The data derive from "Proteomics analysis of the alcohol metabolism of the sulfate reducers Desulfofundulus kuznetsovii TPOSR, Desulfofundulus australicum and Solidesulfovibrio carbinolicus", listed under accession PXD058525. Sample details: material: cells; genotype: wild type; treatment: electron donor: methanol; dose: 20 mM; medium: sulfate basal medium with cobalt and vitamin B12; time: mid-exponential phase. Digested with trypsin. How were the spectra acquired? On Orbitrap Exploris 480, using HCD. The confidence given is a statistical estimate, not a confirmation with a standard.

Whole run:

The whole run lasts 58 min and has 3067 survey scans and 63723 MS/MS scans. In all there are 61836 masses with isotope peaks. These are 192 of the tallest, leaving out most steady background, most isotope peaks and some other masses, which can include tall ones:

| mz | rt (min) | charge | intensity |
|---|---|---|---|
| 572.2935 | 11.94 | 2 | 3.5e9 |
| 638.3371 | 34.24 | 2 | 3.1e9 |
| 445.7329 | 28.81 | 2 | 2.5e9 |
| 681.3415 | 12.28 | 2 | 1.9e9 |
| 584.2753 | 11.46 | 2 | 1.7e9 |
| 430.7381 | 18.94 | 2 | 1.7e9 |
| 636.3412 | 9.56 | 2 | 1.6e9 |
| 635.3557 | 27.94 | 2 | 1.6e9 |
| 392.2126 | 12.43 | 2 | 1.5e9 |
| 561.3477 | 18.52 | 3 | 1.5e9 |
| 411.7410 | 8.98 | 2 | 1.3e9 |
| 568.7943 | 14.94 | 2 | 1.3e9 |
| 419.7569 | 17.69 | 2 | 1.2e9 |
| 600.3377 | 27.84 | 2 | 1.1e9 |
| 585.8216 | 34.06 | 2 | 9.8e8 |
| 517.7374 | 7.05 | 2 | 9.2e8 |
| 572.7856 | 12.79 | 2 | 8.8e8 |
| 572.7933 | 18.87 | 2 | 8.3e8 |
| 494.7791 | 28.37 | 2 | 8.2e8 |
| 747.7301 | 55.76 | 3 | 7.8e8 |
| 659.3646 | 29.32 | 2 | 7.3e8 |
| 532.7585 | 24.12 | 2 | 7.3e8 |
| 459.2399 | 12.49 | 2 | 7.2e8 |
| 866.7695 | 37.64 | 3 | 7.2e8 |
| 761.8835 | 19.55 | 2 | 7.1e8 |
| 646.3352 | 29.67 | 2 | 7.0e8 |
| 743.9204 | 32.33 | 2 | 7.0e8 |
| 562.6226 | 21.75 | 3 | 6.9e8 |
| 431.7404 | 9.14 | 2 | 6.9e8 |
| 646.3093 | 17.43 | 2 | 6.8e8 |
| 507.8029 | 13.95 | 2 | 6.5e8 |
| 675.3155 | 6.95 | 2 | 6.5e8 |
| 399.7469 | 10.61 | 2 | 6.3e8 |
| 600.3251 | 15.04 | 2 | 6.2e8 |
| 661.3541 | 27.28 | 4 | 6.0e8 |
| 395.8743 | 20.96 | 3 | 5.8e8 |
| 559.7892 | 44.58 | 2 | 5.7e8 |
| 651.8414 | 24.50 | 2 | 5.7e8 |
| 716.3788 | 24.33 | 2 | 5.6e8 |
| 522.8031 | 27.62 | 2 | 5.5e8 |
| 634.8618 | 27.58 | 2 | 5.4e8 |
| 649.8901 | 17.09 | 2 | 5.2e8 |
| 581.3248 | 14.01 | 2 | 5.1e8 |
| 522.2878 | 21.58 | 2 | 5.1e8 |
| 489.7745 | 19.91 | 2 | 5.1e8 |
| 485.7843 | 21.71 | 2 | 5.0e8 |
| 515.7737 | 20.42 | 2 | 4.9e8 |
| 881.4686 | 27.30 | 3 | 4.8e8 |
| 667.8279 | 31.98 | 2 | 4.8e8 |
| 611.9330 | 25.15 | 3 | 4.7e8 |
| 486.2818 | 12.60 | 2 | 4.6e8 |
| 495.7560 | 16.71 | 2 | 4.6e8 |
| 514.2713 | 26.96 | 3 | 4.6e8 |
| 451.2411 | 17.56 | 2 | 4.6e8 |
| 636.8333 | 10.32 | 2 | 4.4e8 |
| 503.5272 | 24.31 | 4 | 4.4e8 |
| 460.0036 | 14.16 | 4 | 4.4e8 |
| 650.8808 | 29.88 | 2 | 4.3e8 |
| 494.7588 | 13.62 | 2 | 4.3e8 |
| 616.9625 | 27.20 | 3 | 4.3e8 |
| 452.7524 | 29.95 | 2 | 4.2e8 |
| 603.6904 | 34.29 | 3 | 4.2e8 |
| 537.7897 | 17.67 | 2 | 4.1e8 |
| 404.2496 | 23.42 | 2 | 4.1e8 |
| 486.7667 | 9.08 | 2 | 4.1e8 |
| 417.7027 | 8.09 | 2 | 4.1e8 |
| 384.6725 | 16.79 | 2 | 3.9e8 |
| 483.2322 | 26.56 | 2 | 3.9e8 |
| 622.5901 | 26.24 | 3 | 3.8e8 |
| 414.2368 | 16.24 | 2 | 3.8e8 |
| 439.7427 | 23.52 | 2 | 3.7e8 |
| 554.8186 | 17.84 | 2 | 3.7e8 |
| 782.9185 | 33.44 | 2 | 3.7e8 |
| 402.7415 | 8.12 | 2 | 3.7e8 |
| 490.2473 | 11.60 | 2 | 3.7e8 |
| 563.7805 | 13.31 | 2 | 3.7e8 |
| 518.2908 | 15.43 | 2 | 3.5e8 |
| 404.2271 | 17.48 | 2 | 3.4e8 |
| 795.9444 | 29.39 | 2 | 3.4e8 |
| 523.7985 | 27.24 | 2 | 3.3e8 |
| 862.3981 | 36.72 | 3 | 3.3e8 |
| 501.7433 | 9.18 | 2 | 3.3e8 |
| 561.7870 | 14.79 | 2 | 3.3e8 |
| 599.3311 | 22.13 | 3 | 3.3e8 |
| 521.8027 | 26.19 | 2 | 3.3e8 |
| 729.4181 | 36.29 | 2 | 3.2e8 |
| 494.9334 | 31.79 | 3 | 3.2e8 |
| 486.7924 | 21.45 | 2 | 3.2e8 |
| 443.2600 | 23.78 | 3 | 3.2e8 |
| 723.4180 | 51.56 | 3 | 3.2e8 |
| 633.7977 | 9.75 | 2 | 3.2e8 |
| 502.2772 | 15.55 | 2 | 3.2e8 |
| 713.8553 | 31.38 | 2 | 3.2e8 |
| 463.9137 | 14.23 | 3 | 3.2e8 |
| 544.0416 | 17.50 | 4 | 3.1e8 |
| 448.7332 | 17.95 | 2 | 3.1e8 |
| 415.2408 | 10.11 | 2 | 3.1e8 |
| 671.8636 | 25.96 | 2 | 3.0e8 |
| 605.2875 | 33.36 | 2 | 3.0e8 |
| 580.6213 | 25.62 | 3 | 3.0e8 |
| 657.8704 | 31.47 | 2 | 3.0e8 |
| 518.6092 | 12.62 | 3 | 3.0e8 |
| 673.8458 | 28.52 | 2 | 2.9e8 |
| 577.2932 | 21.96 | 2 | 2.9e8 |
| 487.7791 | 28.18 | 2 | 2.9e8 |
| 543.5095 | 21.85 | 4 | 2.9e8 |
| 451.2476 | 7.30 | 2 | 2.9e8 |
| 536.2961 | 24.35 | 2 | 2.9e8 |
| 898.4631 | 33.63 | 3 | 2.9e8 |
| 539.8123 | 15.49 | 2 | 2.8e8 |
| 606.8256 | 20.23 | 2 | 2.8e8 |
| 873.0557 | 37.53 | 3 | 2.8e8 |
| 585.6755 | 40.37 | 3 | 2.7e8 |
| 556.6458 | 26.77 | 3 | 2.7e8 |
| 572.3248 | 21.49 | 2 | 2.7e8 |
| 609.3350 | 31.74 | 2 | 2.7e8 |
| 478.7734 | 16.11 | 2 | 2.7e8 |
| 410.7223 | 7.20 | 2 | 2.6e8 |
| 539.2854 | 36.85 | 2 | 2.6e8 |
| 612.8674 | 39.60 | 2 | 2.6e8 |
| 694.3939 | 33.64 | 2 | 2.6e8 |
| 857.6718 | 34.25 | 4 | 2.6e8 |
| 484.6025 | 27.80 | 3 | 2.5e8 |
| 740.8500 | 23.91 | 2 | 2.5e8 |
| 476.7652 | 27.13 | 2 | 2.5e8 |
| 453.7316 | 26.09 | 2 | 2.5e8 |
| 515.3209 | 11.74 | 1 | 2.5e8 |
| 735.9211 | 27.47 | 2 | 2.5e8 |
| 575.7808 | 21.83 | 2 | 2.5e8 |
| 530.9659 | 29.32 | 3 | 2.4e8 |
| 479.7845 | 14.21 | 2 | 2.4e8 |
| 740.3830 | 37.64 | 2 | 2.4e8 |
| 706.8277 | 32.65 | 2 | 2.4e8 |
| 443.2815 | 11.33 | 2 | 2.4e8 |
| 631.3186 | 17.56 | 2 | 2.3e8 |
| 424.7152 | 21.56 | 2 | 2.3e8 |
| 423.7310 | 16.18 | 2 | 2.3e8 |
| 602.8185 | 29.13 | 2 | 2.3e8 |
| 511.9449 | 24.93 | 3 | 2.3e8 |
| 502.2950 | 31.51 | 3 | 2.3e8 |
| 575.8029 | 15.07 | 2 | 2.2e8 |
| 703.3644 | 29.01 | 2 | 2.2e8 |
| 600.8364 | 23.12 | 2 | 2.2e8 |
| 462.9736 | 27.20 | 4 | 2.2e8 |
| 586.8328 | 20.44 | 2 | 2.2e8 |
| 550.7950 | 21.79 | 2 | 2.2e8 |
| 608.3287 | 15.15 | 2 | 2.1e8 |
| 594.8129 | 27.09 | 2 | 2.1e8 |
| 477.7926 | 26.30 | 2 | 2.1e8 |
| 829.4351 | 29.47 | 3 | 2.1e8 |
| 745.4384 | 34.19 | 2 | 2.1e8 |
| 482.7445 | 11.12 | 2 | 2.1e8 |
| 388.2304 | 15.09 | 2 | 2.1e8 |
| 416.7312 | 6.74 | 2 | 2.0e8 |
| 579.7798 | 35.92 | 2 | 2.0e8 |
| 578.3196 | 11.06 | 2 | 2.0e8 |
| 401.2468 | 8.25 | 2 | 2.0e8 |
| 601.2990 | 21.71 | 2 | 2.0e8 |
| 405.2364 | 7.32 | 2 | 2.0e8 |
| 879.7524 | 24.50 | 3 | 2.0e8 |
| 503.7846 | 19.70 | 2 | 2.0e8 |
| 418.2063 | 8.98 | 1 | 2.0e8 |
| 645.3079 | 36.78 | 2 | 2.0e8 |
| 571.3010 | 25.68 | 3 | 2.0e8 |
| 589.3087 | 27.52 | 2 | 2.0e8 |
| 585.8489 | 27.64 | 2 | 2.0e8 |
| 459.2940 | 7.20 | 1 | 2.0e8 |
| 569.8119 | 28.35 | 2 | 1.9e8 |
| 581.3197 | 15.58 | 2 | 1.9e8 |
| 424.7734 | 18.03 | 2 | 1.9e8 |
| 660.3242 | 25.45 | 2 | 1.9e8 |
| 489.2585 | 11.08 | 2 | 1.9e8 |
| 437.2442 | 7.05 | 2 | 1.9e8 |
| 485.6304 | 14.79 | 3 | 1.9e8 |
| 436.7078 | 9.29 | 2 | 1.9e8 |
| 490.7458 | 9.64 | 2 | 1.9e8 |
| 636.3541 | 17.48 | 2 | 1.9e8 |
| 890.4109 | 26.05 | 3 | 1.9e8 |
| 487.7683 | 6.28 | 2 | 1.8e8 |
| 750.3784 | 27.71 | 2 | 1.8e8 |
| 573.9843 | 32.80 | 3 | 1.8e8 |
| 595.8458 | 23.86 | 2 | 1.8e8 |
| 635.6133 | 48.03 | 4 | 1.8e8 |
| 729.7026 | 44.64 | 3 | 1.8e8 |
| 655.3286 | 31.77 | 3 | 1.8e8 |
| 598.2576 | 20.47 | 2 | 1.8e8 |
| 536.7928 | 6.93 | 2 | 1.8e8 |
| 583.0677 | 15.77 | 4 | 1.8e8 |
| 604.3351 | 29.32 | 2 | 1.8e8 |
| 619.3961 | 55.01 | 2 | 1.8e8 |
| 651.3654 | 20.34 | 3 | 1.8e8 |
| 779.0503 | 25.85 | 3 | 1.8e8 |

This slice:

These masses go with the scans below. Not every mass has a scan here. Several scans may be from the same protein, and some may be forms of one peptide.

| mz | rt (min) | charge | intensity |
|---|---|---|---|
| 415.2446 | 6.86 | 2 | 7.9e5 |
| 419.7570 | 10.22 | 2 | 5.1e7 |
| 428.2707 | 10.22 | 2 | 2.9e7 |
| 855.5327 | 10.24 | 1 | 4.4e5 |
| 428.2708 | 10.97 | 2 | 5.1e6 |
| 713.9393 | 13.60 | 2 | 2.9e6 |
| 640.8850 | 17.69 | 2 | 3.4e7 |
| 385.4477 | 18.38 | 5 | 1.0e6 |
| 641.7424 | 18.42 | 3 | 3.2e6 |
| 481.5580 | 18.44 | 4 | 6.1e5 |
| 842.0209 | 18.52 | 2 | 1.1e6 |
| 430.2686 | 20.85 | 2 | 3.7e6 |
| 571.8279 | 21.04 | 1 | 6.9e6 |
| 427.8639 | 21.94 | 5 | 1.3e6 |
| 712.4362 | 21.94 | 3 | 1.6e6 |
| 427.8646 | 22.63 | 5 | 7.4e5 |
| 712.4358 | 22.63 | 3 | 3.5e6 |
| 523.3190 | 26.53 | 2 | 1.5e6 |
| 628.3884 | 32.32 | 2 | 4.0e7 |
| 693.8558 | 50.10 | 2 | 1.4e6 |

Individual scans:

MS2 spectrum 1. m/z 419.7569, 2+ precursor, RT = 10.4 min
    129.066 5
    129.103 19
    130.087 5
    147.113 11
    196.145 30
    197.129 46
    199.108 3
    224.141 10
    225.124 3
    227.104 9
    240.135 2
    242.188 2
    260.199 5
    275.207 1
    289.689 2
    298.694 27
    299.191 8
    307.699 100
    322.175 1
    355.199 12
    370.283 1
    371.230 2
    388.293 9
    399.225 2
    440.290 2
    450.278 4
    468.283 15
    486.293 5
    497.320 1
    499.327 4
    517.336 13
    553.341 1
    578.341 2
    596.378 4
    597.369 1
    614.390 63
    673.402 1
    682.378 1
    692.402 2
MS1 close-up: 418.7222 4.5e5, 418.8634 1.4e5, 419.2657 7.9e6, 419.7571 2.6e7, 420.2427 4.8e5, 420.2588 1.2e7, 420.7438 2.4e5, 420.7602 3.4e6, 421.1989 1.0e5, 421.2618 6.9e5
Candidate: [Gln->pyro-Glu]-QIPEKIK (confidence 99%)
Assigned peaks: 147.113 -> y1, 260.199 -> y2, 388.293 -> y3, 517.336 -> y4, 614.390 -> y5, 307.699 -> y5^2, 225.124 -> b2, 322.175 -> b3, 692.402 -> b6, 129.103 -> y1-18, 130.087 -> y1-17, 242.188 -> y2-18, 370.283 -> y3-18, 499.327 -> y4-18, 596.378 -> y5-18, 597.369 -> y5-17, 298.694 -> y5-18^2, 197.129 -> a2, 199.108 -> int. PE-28, 227.104 -> int. PE, 355.199 -> int. PEK, 371.230 -> int. EKI, 468.283 -> int. IPEK

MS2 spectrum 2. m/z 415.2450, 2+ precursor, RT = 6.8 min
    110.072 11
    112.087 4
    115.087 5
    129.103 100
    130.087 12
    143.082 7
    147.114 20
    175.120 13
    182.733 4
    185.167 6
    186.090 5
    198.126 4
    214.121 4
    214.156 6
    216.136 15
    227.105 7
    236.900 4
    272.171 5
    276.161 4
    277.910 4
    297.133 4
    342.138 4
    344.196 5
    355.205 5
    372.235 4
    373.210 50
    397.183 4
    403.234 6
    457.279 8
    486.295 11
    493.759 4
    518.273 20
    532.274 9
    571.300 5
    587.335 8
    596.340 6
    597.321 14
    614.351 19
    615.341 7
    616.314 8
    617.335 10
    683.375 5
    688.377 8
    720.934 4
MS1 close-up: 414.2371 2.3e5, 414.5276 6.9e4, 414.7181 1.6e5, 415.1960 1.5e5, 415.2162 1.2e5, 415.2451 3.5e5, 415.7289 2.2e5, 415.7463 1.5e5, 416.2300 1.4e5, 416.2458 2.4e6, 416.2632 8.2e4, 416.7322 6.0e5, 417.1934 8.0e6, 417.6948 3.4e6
Candidate: SKQIPEK (confidence 99%)
Assigned peaks: 147.114 -> y1, 276.161 -> y2, 373.210 -> y3, 486.295 -> y4, 614.351 -> y5, 216.136 -> b2, 344.196 -> b3, 457.279 -> b4, 683.375 -> b6, 129.103 -> y1-18, 130.087 -> y1-17, 355.205 -> y3-18, 596.340 -> y5-18, 597.321 -> y5-17, 198.126 -> b2-18

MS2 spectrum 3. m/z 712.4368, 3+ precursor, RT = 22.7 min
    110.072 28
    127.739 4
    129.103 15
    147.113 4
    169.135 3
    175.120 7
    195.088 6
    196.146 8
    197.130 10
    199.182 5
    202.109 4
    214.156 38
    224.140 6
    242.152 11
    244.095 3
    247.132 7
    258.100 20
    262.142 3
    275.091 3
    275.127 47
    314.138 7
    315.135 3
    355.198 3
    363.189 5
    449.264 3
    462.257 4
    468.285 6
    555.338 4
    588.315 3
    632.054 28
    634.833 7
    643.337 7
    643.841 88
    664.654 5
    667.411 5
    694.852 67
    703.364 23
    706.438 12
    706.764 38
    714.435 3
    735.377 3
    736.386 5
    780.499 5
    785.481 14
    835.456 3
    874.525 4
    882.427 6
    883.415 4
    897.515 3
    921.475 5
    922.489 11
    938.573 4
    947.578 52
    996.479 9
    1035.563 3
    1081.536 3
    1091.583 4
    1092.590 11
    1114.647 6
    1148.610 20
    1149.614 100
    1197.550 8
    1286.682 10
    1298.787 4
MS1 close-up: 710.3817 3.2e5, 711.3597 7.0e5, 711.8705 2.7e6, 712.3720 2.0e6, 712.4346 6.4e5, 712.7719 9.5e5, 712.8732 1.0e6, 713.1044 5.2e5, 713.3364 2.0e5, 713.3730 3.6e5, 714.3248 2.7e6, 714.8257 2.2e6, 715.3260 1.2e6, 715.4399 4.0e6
Candidate: QIPEKIKALGGSKPLIVTDK (confidence 90%)
Assigned peaks: 147.113 -> y1, 262.142 -> y2, 363.189 -> y3, 462.257 -> y4, 785.481 -> y7, 1114.647 -> y11, 1298.787 -> y13, 947.578 -> y18^2, 632.054 -> y18^3, 242.152 -> b2, 129.103 -> y1-18, 938.573 -> y18-18^2, 224.140 -> b2-18, 667.411 -> b13-17^2, 214.156 -> a2, 706.438 -> parent-18^3, 706.764 -> parent-17^3, 355.198 -> int. PEK, 468.285 -> int. IPEK

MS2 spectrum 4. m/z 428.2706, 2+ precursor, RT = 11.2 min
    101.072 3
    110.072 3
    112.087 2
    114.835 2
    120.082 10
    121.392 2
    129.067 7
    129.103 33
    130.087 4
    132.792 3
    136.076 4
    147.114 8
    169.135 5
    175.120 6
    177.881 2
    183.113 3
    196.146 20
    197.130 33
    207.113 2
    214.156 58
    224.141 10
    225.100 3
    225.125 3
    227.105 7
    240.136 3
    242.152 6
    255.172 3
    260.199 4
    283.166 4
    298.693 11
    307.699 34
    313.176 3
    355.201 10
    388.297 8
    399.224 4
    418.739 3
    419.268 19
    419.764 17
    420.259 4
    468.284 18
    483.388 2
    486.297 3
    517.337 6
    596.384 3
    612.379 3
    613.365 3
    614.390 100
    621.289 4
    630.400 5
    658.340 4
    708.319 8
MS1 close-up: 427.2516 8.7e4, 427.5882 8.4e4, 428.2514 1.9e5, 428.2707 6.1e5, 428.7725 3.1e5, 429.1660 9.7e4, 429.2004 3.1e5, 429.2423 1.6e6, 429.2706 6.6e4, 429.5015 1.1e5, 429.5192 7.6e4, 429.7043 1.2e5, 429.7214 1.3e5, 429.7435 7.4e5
Compared with scan 1, this peptide measures about 17.03 Da heavier. Shared peaks include scan 1's y1, y2, y3, y4, y5 and y5^2. Moved by the same mass: scan 1's b2 to 242.152.
Candidate: QIPEKIK (confidence 98%)
Assigned peaks: 147.114 -> y1, 260.199 -> y2, 388.297 -> y3, 517.337 -> y4, 614.390 -> y5, 307.699 -> y5^2, 242.152 -> b2, 129.103 -> y1-18, 130.087 -> y1-17, 596.384 -> y5-18, 298.693 -> y5-18^2, 224.141 -> b2-18, 225.125 -> b2-17, 101.072 -> a1, 214.156 -> a2, 419.268 -> parent-18^2, 419.764 -> parent-17^2, 227.105 -> int. PE, 355.201 -> int. PEK, 468.284 -> int. IPEK

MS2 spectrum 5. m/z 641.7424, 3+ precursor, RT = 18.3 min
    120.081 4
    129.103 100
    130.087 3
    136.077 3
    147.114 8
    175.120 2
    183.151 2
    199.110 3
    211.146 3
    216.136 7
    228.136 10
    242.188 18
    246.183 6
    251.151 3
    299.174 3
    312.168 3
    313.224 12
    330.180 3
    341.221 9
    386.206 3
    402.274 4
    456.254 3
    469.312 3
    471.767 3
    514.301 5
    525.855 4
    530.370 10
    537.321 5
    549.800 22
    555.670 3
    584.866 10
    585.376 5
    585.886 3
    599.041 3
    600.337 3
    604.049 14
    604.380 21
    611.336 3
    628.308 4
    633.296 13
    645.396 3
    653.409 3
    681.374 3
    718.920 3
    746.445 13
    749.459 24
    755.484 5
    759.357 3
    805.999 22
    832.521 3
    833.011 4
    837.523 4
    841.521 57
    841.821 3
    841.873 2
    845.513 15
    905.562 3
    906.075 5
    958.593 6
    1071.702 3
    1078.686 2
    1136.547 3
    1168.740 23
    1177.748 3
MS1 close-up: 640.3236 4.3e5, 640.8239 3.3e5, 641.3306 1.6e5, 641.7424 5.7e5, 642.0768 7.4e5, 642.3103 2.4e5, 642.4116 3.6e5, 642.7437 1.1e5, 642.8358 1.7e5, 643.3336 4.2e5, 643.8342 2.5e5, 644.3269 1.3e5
Candidate: IKALGGSKPLIVTDKGVVK (confidence 99%)
Assigned peaks: 147.114 -> y1, 246.183 -> y2, 402.274 -> y4, 530.370 -> y5, 645.396 -> y6, 746.445 -> y7, 845.513 -> y8, 958.593 -> y9, 1168.740 -> y11, 584.866 -> y11^2, 749.459 -> y15^2, 805.999 -> y16^2, 841.521 -> y17^2, 905.562 -> y18^2, 604.049 -> y18^3, 242.188 -> b2, 313.224 -> b3, 755.484 -> b8, 129.103 -> y1-18, 130.087 -> y1-17, 832.521 -> y17-18^2, 833.011 -> y17-17^2, 183.151 -> int. PL-28, 211.146 -> int. PL, 216.136 -> int. SK, 228.136 -> int. LGG, 299.174 -> int. ALGG, 330.180 -> int. GGSK, 604.380 -> y18^3 13C

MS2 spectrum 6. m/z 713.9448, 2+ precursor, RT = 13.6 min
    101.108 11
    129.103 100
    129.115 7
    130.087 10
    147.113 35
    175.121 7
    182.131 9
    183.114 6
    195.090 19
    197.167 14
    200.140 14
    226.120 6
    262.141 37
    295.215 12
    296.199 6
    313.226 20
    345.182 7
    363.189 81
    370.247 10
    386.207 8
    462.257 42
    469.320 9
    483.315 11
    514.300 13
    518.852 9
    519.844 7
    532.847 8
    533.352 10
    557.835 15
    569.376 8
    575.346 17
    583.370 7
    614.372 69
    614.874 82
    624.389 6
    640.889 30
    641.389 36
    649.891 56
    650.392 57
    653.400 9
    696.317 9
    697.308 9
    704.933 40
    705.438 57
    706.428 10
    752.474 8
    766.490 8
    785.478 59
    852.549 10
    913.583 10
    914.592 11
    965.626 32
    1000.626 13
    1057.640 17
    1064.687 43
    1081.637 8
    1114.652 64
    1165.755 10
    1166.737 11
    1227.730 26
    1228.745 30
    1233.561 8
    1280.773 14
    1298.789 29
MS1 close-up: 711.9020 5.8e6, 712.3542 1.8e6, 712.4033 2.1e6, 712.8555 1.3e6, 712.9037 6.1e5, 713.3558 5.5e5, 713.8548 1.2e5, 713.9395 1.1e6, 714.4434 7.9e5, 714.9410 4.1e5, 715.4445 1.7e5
Compared with scan 5, this peptide measures about 496.33 Da lighter. Shared peaks include that scan's y1. Shifted by that mass, divided by the ion's charge: scan 5's y9 to 462.257 (y4 here), y16^2 to 557.835 (y11^2 here).
Candidate: KALGGSKPLIVTDK (confidence 90%)
Assigned peaks: 147.113 -> y1, 262.141 -> y2, 363.189 -> y3, 462.257 -> y4, 575.346 -> y5, 785.478 -> y7, 913.583 -> y8, 1057.640 -> y10, 1114.652 -> y11, 557.835 -> y11^2, 1227.730 -> y12, 614.372 -> y12^2, 1298.789 -> y13, 649.891 -> y13^2, 200.140 -> b2, 313.226 -> b3, 370.247 -> b4, 514.300 -> b6, 965.626 -> b10, 483.315 -> b10^2, 1064.687 -> b11, 532.847 -> b11^2, 1165.755 -> b12, 583.370 -> b12^2, 1280.773 -> b13, 640.889 -> b13^2, 129.103 -> y1-18, 130.087 -> y1-17, 345.182 -> y3-18, 182.131 -> b2-18, 183.114 -> b2-17, 295.215 -> b3-18, 296.199 -> b3-17, 624.389 -> b7-18, 101.108 -> a1, 704.933 -> parent-18^2, 533.352 -> b11^2 13C, 614.874 -> y12^2 13C, 641.389 -> b13^2 13C, 650.392 -> y13^2 13C, 705.438 -> parent-18^2 13C, 914.592 -> y8 13C

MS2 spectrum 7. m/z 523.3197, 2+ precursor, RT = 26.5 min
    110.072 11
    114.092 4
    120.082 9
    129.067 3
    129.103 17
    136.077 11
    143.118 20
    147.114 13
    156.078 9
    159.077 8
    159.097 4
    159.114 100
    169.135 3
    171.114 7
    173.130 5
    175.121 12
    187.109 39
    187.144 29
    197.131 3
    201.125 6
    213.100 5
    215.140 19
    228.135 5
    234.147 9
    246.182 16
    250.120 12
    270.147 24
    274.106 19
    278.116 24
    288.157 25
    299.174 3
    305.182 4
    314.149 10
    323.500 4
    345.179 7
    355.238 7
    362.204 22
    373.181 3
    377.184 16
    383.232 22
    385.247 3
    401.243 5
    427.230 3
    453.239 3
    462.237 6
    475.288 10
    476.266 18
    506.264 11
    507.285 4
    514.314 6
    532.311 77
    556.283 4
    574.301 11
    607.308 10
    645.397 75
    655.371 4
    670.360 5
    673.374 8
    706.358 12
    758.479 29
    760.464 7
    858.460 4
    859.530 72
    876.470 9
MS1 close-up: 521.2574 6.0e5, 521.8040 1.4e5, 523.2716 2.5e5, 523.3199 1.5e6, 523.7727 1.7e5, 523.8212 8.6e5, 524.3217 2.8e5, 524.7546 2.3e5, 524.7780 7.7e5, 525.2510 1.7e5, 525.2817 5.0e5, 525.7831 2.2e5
Candidate: SVTLIGIGASK (confidence 99%)
Assigned peaks: 147.114 -> y1, 234.147 -> y2, 305.182 -> y3, 362.204 -> y4, 475.288 -> y5, 532.311 -> y6, 645.397 -> y7, 758.479 -> y8, 859.530 -> y9, 187.109 -> b2, 288.157 -> b3, 401.243 -> b4, 129.103 -> y1-18, 345.179 -> y4-17, 270.147 -> b3-18, 383.232 -> b4-18, 159.114 -> a2, 514.314 -> parent-18^2, 129.067 -> int. GA, 143.118 -> int. IG-28, 159.077 -> int. AS, 171.114 -> int. IG, 173.130 -> int. VT-28, 187.144 -> int. TL-28, 197.131 -> int. TL-18, 201.125 -> int. VT, 215.140 -> int. TL, 228.135 -> int. GIG, 299.174 -> int. GIGA, 385.247 -> int. TLIG

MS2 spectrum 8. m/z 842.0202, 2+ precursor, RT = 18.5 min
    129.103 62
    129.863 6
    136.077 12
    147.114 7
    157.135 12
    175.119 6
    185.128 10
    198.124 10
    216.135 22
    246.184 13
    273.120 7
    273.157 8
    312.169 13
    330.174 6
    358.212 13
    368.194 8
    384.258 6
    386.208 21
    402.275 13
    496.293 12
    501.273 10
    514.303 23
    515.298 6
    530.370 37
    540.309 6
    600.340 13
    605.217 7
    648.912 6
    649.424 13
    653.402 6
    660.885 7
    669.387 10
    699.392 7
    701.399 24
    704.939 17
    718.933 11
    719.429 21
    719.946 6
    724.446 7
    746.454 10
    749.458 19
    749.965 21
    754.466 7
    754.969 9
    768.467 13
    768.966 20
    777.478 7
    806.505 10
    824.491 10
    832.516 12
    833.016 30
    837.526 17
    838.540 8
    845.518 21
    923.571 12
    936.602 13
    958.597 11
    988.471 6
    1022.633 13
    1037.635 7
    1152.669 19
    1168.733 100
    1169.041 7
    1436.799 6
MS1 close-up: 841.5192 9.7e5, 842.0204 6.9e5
Candidate: ALGGSKPLIVTDKGVVK at M+1 (confidence 99%)
Assigned peaks: 147.114 -> y1, 246.184 -> y2, 402.275 -> y4, 530.370 -> y5, 746.454 -> y7, 845.518 -> y8, 958.597 -> y9, 1168.733 -> y11, 648.912 -> y12^2, 749.458 -> y15^2, 185.128 -> b2, 386.208 -> b5, 514.303 -> b6, 724.446 -> b8, 837.526 -> b9, 936.602 -> b10, 1037.635 -> b11, 1152.669 -> b12, 669.387 -> b14^2, 718.933 -> b15^2, 768.467 -> b16^2, 129.103 -> y1-18, 368.194 -> b5-18, 496.293 -> b6-18, 660.885 -> b14-17^2, 157.135 -> a2, 358.212 -> a5, 832.516 -> parent-18^2, 833.016 -> parent-17^2, 198.124 -> int. SK-18, 216.135 -> int. SK, 273.157 -> int. GSK, 719.429 -> b15^2 13C, 749.965 -> y15^2 13C, 768.966 -> b16^2 13C

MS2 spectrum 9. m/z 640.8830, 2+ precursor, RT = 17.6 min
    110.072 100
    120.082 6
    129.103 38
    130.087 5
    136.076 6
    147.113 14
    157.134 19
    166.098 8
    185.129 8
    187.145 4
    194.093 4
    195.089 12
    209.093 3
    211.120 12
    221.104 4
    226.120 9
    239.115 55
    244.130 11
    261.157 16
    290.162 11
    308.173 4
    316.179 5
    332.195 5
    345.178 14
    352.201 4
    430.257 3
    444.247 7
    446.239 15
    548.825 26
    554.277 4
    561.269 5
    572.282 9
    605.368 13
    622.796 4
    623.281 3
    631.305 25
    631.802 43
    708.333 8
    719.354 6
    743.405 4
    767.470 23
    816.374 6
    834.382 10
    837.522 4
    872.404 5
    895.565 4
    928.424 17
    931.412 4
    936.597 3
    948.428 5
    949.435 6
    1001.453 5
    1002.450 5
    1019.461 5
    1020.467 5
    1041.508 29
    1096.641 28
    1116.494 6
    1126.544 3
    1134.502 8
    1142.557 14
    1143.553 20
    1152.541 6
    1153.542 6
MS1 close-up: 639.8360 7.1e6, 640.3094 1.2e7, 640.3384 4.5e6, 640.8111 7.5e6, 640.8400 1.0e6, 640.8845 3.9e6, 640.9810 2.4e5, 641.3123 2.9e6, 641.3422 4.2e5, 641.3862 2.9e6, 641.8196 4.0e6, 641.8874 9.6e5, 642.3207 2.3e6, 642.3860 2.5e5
Candidate: ALGGSKPLIVTD[Dehydrated]K (confidence 85%); or ALGGSKPLIVT[Dehydrated]DK (confidence 5%)
Assigned peaks (first sequence): 147.113 -> y1, 244.130 -> y2, 345.178 -> y3, 444.247 -> y4, 767.470 -> y7, 895.565 -> y8, 1096.641 -> y11, 548.825 -> y11^2, 605.368 -> y12^2, 185.129 -> b2, 837.522 -> b9, 936.597 -> b10, 129.103 -> y1-18, 130.087 -> y1-17, 226.120 -> y2-18, 157.134 -> a2

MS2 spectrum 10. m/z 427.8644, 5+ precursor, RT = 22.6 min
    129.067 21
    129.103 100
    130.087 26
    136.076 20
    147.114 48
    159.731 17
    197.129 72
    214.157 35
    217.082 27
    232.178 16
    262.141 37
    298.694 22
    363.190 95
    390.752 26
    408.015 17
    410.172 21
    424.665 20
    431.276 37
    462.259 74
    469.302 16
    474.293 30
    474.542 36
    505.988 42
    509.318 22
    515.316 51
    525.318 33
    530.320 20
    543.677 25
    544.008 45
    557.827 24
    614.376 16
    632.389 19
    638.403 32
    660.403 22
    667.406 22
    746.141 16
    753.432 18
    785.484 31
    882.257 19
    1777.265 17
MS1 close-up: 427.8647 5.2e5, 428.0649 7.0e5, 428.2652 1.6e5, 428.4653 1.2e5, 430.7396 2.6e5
The same neutral mass as scan 3, at another charge and at about the same time. Recurring here: scan 3's y1, y2, y3, y4 and y7.
Candidate: QIPEKIKALGGSKPLIVTDK (confidence 90%)
Assigned peaks: 147.114 -> y1, 262.141 -> y2, 363.190 -> y3, 462.259 -> y4, 785.484 -> y7, 557.827 -> y11^2, 614.376 -> y12^2, 129.103 -> y1-18, 130.087 -> y1-17, 667.406 -> b13-17^2, 214.157 -> a2

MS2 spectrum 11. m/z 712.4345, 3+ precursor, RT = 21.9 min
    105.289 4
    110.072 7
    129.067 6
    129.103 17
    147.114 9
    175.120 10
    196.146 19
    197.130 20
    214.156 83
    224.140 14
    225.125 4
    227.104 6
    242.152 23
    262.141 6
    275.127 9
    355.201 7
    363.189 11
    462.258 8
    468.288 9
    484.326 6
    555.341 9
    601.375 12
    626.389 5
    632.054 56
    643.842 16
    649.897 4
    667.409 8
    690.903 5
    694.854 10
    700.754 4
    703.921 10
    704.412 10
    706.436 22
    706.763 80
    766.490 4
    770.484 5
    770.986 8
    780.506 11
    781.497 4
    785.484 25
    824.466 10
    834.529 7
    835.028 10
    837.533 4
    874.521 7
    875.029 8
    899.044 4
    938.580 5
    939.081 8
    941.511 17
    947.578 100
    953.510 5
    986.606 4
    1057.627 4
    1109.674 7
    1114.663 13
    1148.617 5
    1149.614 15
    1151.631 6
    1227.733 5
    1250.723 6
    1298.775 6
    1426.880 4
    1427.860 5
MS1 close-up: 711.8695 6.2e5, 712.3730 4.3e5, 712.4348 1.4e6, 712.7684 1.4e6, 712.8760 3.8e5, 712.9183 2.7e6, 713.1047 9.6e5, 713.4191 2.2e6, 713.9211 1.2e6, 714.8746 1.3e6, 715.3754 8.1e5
Same neutral mass as scan 10, in a different charge state. The peaks in common include scan 10's y1, y2, y3, y4 and y7.
Candidate: QIPEKIKALGGSKPLIVTDK (confidence 99%)
Assigned peaks: 147.114 -> y1, 262.141 -> y2, 363.189 -> y3, 462.258 -> y4, 785.484 -> y7, 1057.627 -> y10, 1114.663 -> y11, 1227.733 -> y12, 1298.775 -> y13, 649.897 -> y13^2, 1426.880 -> y14, 770.484 -> y15^2, 834.529 -> y16^2, 899.044 -> y17^2, 947.578 -> y18^2, 632.054 -> y18^3, 242.152 -> b2, 837.533 -> b7, 129.103 -> y1-18, 938.580 -> y18-18^2, 939.081 -> y18-17^2, 224.140 -> b2-18, 225.125 -> b2-17, 667.409 -> b13-17^2, 214.156 -> a2, 706.436 -> parent-18^3, 706.763 -> parent-17^3, 227.104 -> int. PE, 355.201 -> int. PEK, 468.288 -> int. IPEK, 770.986 -> y15^2 13C, 835.028 -> y16^2 13C
Probable co-eluting peptide: LTLRPAGDEVVVR (2+, m/z 712.92): 175.120 -> y1, 484.326 -> b4, 601.375 -> y5, 824.466 -> b8, 941.511 -> y9, 953.510 -> b9, 1250.723 -> b12

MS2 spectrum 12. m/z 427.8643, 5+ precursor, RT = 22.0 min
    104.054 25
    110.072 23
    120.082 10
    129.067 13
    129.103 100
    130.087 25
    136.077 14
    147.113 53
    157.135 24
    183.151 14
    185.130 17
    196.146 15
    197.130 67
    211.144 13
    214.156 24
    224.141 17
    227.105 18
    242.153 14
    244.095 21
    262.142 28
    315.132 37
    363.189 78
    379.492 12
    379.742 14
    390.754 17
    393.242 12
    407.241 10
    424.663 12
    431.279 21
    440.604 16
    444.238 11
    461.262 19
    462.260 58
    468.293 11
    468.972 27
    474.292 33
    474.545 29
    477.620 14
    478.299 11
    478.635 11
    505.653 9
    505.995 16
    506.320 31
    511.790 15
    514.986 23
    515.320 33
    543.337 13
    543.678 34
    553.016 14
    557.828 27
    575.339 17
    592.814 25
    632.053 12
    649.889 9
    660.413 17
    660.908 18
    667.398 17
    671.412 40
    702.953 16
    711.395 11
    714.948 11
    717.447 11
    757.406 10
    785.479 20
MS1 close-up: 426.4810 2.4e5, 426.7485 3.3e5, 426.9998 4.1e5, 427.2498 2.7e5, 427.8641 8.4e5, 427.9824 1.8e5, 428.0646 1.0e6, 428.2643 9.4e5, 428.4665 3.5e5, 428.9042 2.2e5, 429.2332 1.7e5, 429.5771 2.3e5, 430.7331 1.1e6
Same precursor as scan 10. The peaks in common include that scan's y1, y2, y3, y4, y7 and y11^2.
Candidate: QIPEKIKALGGSKPLIVTDK (confidence 90%)
Assigned peaks: 147.113 -> y1, 262.142 -> y2, 363.189 -> y3, 462.260 -> y4, 575.339 -> y5, 785.479 -> y7, 393.242 -> y7^2, 557.828 -> y11^2, 649.889 -> y13^2, 632.053 -> y18^3, 242.153 -> b2, 129.103 -> y1-18, 130.087 -> y1-17, 224.141 -> b2-18, 667.398 -> b13-17^2, 214.156 -> a2

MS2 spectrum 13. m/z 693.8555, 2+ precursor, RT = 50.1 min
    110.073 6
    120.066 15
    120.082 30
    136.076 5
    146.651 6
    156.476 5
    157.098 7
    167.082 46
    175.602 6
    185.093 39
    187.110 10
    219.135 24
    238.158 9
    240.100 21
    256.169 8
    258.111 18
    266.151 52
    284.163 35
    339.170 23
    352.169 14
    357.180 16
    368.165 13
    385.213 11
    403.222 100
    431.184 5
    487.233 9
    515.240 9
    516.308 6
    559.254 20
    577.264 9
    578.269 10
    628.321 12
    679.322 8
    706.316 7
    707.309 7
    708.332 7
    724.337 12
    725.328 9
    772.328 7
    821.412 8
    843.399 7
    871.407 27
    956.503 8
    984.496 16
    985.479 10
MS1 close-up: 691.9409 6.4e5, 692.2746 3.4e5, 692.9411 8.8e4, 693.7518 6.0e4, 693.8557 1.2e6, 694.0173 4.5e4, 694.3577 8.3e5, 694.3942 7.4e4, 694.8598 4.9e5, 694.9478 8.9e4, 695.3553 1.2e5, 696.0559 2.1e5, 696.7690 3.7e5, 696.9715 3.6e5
Candidate: EQVYGFFIPSVT (confidence 99%)
Assigned peaks: 120.066 -> y1, 219.135 -> y2, 403.222 -> y4, 516.308 -> y5, 258.111 -> b2, 357.180 -> b3, 577.264 -> b5, 724.337 -> b6, 871.407 -> b7, 984.496 -> b8, 385.213 -> y4-18, 240.100 -> b2-18, 339.170 -> b3-18, 559.254 -> b5-18, 707.309 -> b6-17, 956.503 -> a8, 157.098 -> int. PS-28, 167.082 -> int. PS-18, 185.093 -> int. PS, 187.110 -> int. SV, 266.151 -> int. PSV-18, 284.163 -> int. PSV, 352.169 -> int. GFF, 368.165 -> int. YGF, 120.082 -> imm(F), 136.076 -> imm(Y)

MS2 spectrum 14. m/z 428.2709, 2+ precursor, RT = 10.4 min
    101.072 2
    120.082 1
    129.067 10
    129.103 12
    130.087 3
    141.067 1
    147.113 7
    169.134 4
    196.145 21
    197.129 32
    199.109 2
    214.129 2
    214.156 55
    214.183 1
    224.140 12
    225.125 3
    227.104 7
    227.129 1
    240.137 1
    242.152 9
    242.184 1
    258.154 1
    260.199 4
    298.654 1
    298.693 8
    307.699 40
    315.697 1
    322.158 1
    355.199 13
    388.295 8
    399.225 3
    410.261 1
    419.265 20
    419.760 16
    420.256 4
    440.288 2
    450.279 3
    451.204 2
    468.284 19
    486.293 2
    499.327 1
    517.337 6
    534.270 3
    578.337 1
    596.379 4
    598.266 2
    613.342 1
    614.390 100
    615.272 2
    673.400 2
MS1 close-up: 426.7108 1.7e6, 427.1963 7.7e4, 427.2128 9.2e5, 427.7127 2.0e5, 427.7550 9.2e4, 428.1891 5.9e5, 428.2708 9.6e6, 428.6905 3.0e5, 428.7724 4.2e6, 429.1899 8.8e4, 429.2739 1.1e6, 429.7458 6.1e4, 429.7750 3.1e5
Same precursor as scan 4. The peaks in common include that scan's b2, y1, y2, y3, y4, y5 and y5^2.
Candidate: QIPEKIK (confidence 99%)
Assigned peaks: 147.113 -> y1, 260.199 -> y2, 388.295 -> y3, 517.337 -> y4, 614.390 -> y5, 307.699 -> y5^2, 242.152 -> b2, 129.103 -> y1-18, 130.087 -> y1-17, 499.327 -> y4-18, 596.379 -> y5-18, 298.693 -> y5-18^2, 224.140 -> b2-18, 225.125 -> b2-17, 578.337 -> b5-18, 101.072 -> a1, 214.156 -> a2, 419.265 -> parent-18^2, 419.760 -> parent-17^2, 199.109 -> int. PE-28, 227.104 -> int. PE, 355.199 -> int. PEK, 468.284 -> int. IPEK

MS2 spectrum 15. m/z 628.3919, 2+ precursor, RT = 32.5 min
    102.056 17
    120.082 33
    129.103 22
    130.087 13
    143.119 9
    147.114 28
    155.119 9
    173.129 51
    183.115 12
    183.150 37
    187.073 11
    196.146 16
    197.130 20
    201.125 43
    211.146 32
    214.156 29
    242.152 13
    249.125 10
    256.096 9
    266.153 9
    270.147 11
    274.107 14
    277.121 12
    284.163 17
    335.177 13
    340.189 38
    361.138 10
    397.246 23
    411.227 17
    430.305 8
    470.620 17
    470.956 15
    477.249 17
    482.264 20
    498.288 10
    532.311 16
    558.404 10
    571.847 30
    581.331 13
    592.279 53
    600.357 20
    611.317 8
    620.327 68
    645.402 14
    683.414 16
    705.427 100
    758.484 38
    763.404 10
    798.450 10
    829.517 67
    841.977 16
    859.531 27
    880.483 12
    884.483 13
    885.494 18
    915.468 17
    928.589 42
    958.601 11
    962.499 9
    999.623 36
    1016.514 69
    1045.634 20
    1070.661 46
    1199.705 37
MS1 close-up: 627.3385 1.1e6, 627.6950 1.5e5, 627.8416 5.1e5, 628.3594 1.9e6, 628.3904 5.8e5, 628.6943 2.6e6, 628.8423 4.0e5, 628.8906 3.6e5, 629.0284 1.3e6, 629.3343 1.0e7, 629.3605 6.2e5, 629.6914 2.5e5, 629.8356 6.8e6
Relative to scan 7, the neutral mass is about 210.14 Da heavier. Recurring here: that scan's y1, y6, y7, y8 and y9. Moved by the same mass: that scan's b2 to 397.246 (b4 here).
Candidate: IPSVTLIGIGASK (confidence 99%)
Assigned peaks: 147.114 -> y1, 532.311 -> y6, 645.402 -> y7, 758.484 -> y8, 859.531 -> y9, 958.601 -> y10, 1045.634 -> y11, 571.847 -> y12^2, 211.146 -> b2, 397.246 -> b4, 129.103 -> y1-18, 130.087 -> y1-17, 183.150 -> a2

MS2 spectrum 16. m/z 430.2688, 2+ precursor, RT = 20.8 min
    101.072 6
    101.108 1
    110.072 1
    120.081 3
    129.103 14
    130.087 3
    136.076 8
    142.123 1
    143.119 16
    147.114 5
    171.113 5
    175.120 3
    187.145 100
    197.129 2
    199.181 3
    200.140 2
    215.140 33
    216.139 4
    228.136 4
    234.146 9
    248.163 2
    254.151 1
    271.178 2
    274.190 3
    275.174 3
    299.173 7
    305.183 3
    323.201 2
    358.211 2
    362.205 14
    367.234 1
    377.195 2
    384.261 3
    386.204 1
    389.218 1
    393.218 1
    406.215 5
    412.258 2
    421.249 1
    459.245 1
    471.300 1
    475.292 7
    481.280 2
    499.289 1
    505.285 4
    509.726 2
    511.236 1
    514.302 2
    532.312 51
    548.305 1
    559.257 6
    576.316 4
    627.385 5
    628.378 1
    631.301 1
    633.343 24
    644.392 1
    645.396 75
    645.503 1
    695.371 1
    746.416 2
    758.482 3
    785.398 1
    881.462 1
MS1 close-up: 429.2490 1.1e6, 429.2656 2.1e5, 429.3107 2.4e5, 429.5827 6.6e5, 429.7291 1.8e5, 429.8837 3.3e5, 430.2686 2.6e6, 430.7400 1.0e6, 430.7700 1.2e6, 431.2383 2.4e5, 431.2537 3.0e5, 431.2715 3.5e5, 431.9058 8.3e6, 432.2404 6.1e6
Relative to scan 7, the neutral mass is about 186.10 Da lighter. Shared peaks include scan 7's y1, y2, y3, y4, y5, y6, y7 and y8. Shifted by that mass: scan 7's b4 to 215.140 (b2 here).
Candidate: TLIGIGASK (confidence 99%)
Assigned peaks: 147.114 -> y1, 234.146 -> y2, 305.183 -> y3, 362.205 -> y4, 475.292 -> y5, 532.312 -> y6, 645.396 -> y7, 323.201 -> y7^2, 758.482 -> y8, 215.140 -> b2, 129.103 -> y1-18, 130.087 -> y1-17, 514.302 -> y6-18, 627.385 -> y7-18, 197.129 -> b2-18, 367.234 -> b4-18, 187.145 -> a2, 143.119 -> int. IG-28, 171.113 -> int. IG, 228.136 -> int. GIG, 299.173 -> int. GIGA, 101.108 -> imm(K)

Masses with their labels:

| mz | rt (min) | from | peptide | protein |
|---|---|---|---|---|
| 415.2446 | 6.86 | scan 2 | SKQIPEK | L-threonine dehydrogenase (A0A4P6HFU0) |
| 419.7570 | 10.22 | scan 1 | [Gln->pyro-Glu]-QIPEKIK | L-threonine dehydrogenase (A0A4P6HFU0) |
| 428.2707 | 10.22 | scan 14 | QIPEKIK | L-threonine dehydrogenase (A0A4P6HFU0) |
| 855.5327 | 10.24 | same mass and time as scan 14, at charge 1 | QIPEKIK | L-threonine dehydrogenase (A0A4P6HFU0) |
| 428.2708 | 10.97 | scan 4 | QIPEKIK | L-threonine dehydrogenase (A0A4P6HFU0) |
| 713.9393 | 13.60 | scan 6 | KALGGSKPLIVTDK | L-threonine dehydrogenase (A0A4P6HFU0) |
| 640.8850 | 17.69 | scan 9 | ALGGSKPLIVTD[Dehydrated]K (site uncertain) | L-threonine dehydrogenase (A0A4P6HFU0) |
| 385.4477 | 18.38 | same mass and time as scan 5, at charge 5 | IKALGGSKPLIVTDKGVVK | L-threonine dehydrogenase (A0A4P6HFU0) |
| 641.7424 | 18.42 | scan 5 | IKALGGSKPLIVTDKGVVK | L-threonine dehydrogenase (A0A4P6HFU0) |
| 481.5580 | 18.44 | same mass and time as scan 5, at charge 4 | IKALGGSKPLIVTDKGVVK | L-threonine dehydrogenase (A0A4P6HFU0) |
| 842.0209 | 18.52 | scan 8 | ALGGSKPLIVTDKGVVK at M+1 | L-threonine dehydrogenase (A0A4P6HFU0) |
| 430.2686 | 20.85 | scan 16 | TLIGIGASK | L-threonine dehydrogenase (A0A4P6HFU0) |
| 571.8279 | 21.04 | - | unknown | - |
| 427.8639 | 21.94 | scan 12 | QIPEKIKALGGSKPLIVTDK | L-threonine dehydrogenase (A0A4P6HFU0) |
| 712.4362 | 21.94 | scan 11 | QIPEKIKALGGSKPLIVTDK | L-threonine dehydrogenase (A0A4P6HFU0) |
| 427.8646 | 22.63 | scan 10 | QIPEKIKALGGSKPLIVTDK | L-threonine dehydrogenase (A0A4P6HFU0) |
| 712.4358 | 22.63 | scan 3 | QIPEKIKALGGSKPLIVTDK | L-threonine dehydrogenase (A0A4P6HFU0) |
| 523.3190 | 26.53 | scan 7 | SVTLIGIGASK | L-threonine dehydrogenase (A0A4P6HFU0) |
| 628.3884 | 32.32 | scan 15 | IPSVTLIGIGASK | L-threonine dehydrogenase (A0A4P6HFU0) |
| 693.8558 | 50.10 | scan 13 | EQVYGFFIPSVT | L-threonine dehydrogenase (A0A4P6HFU0) |

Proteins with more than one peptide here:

- Scans 1, 2, 3, 4, 5, 6, 7, 8, 9, 10, 11, 12, 13, 14, 15 and 16: 11 peptides of L-threonine dehydrogenase (C3Y92_00550, A0A4P6HFU0, Solidesulfovibrio carbinolicus). These scans cover residues 5-48 of its 393 residues.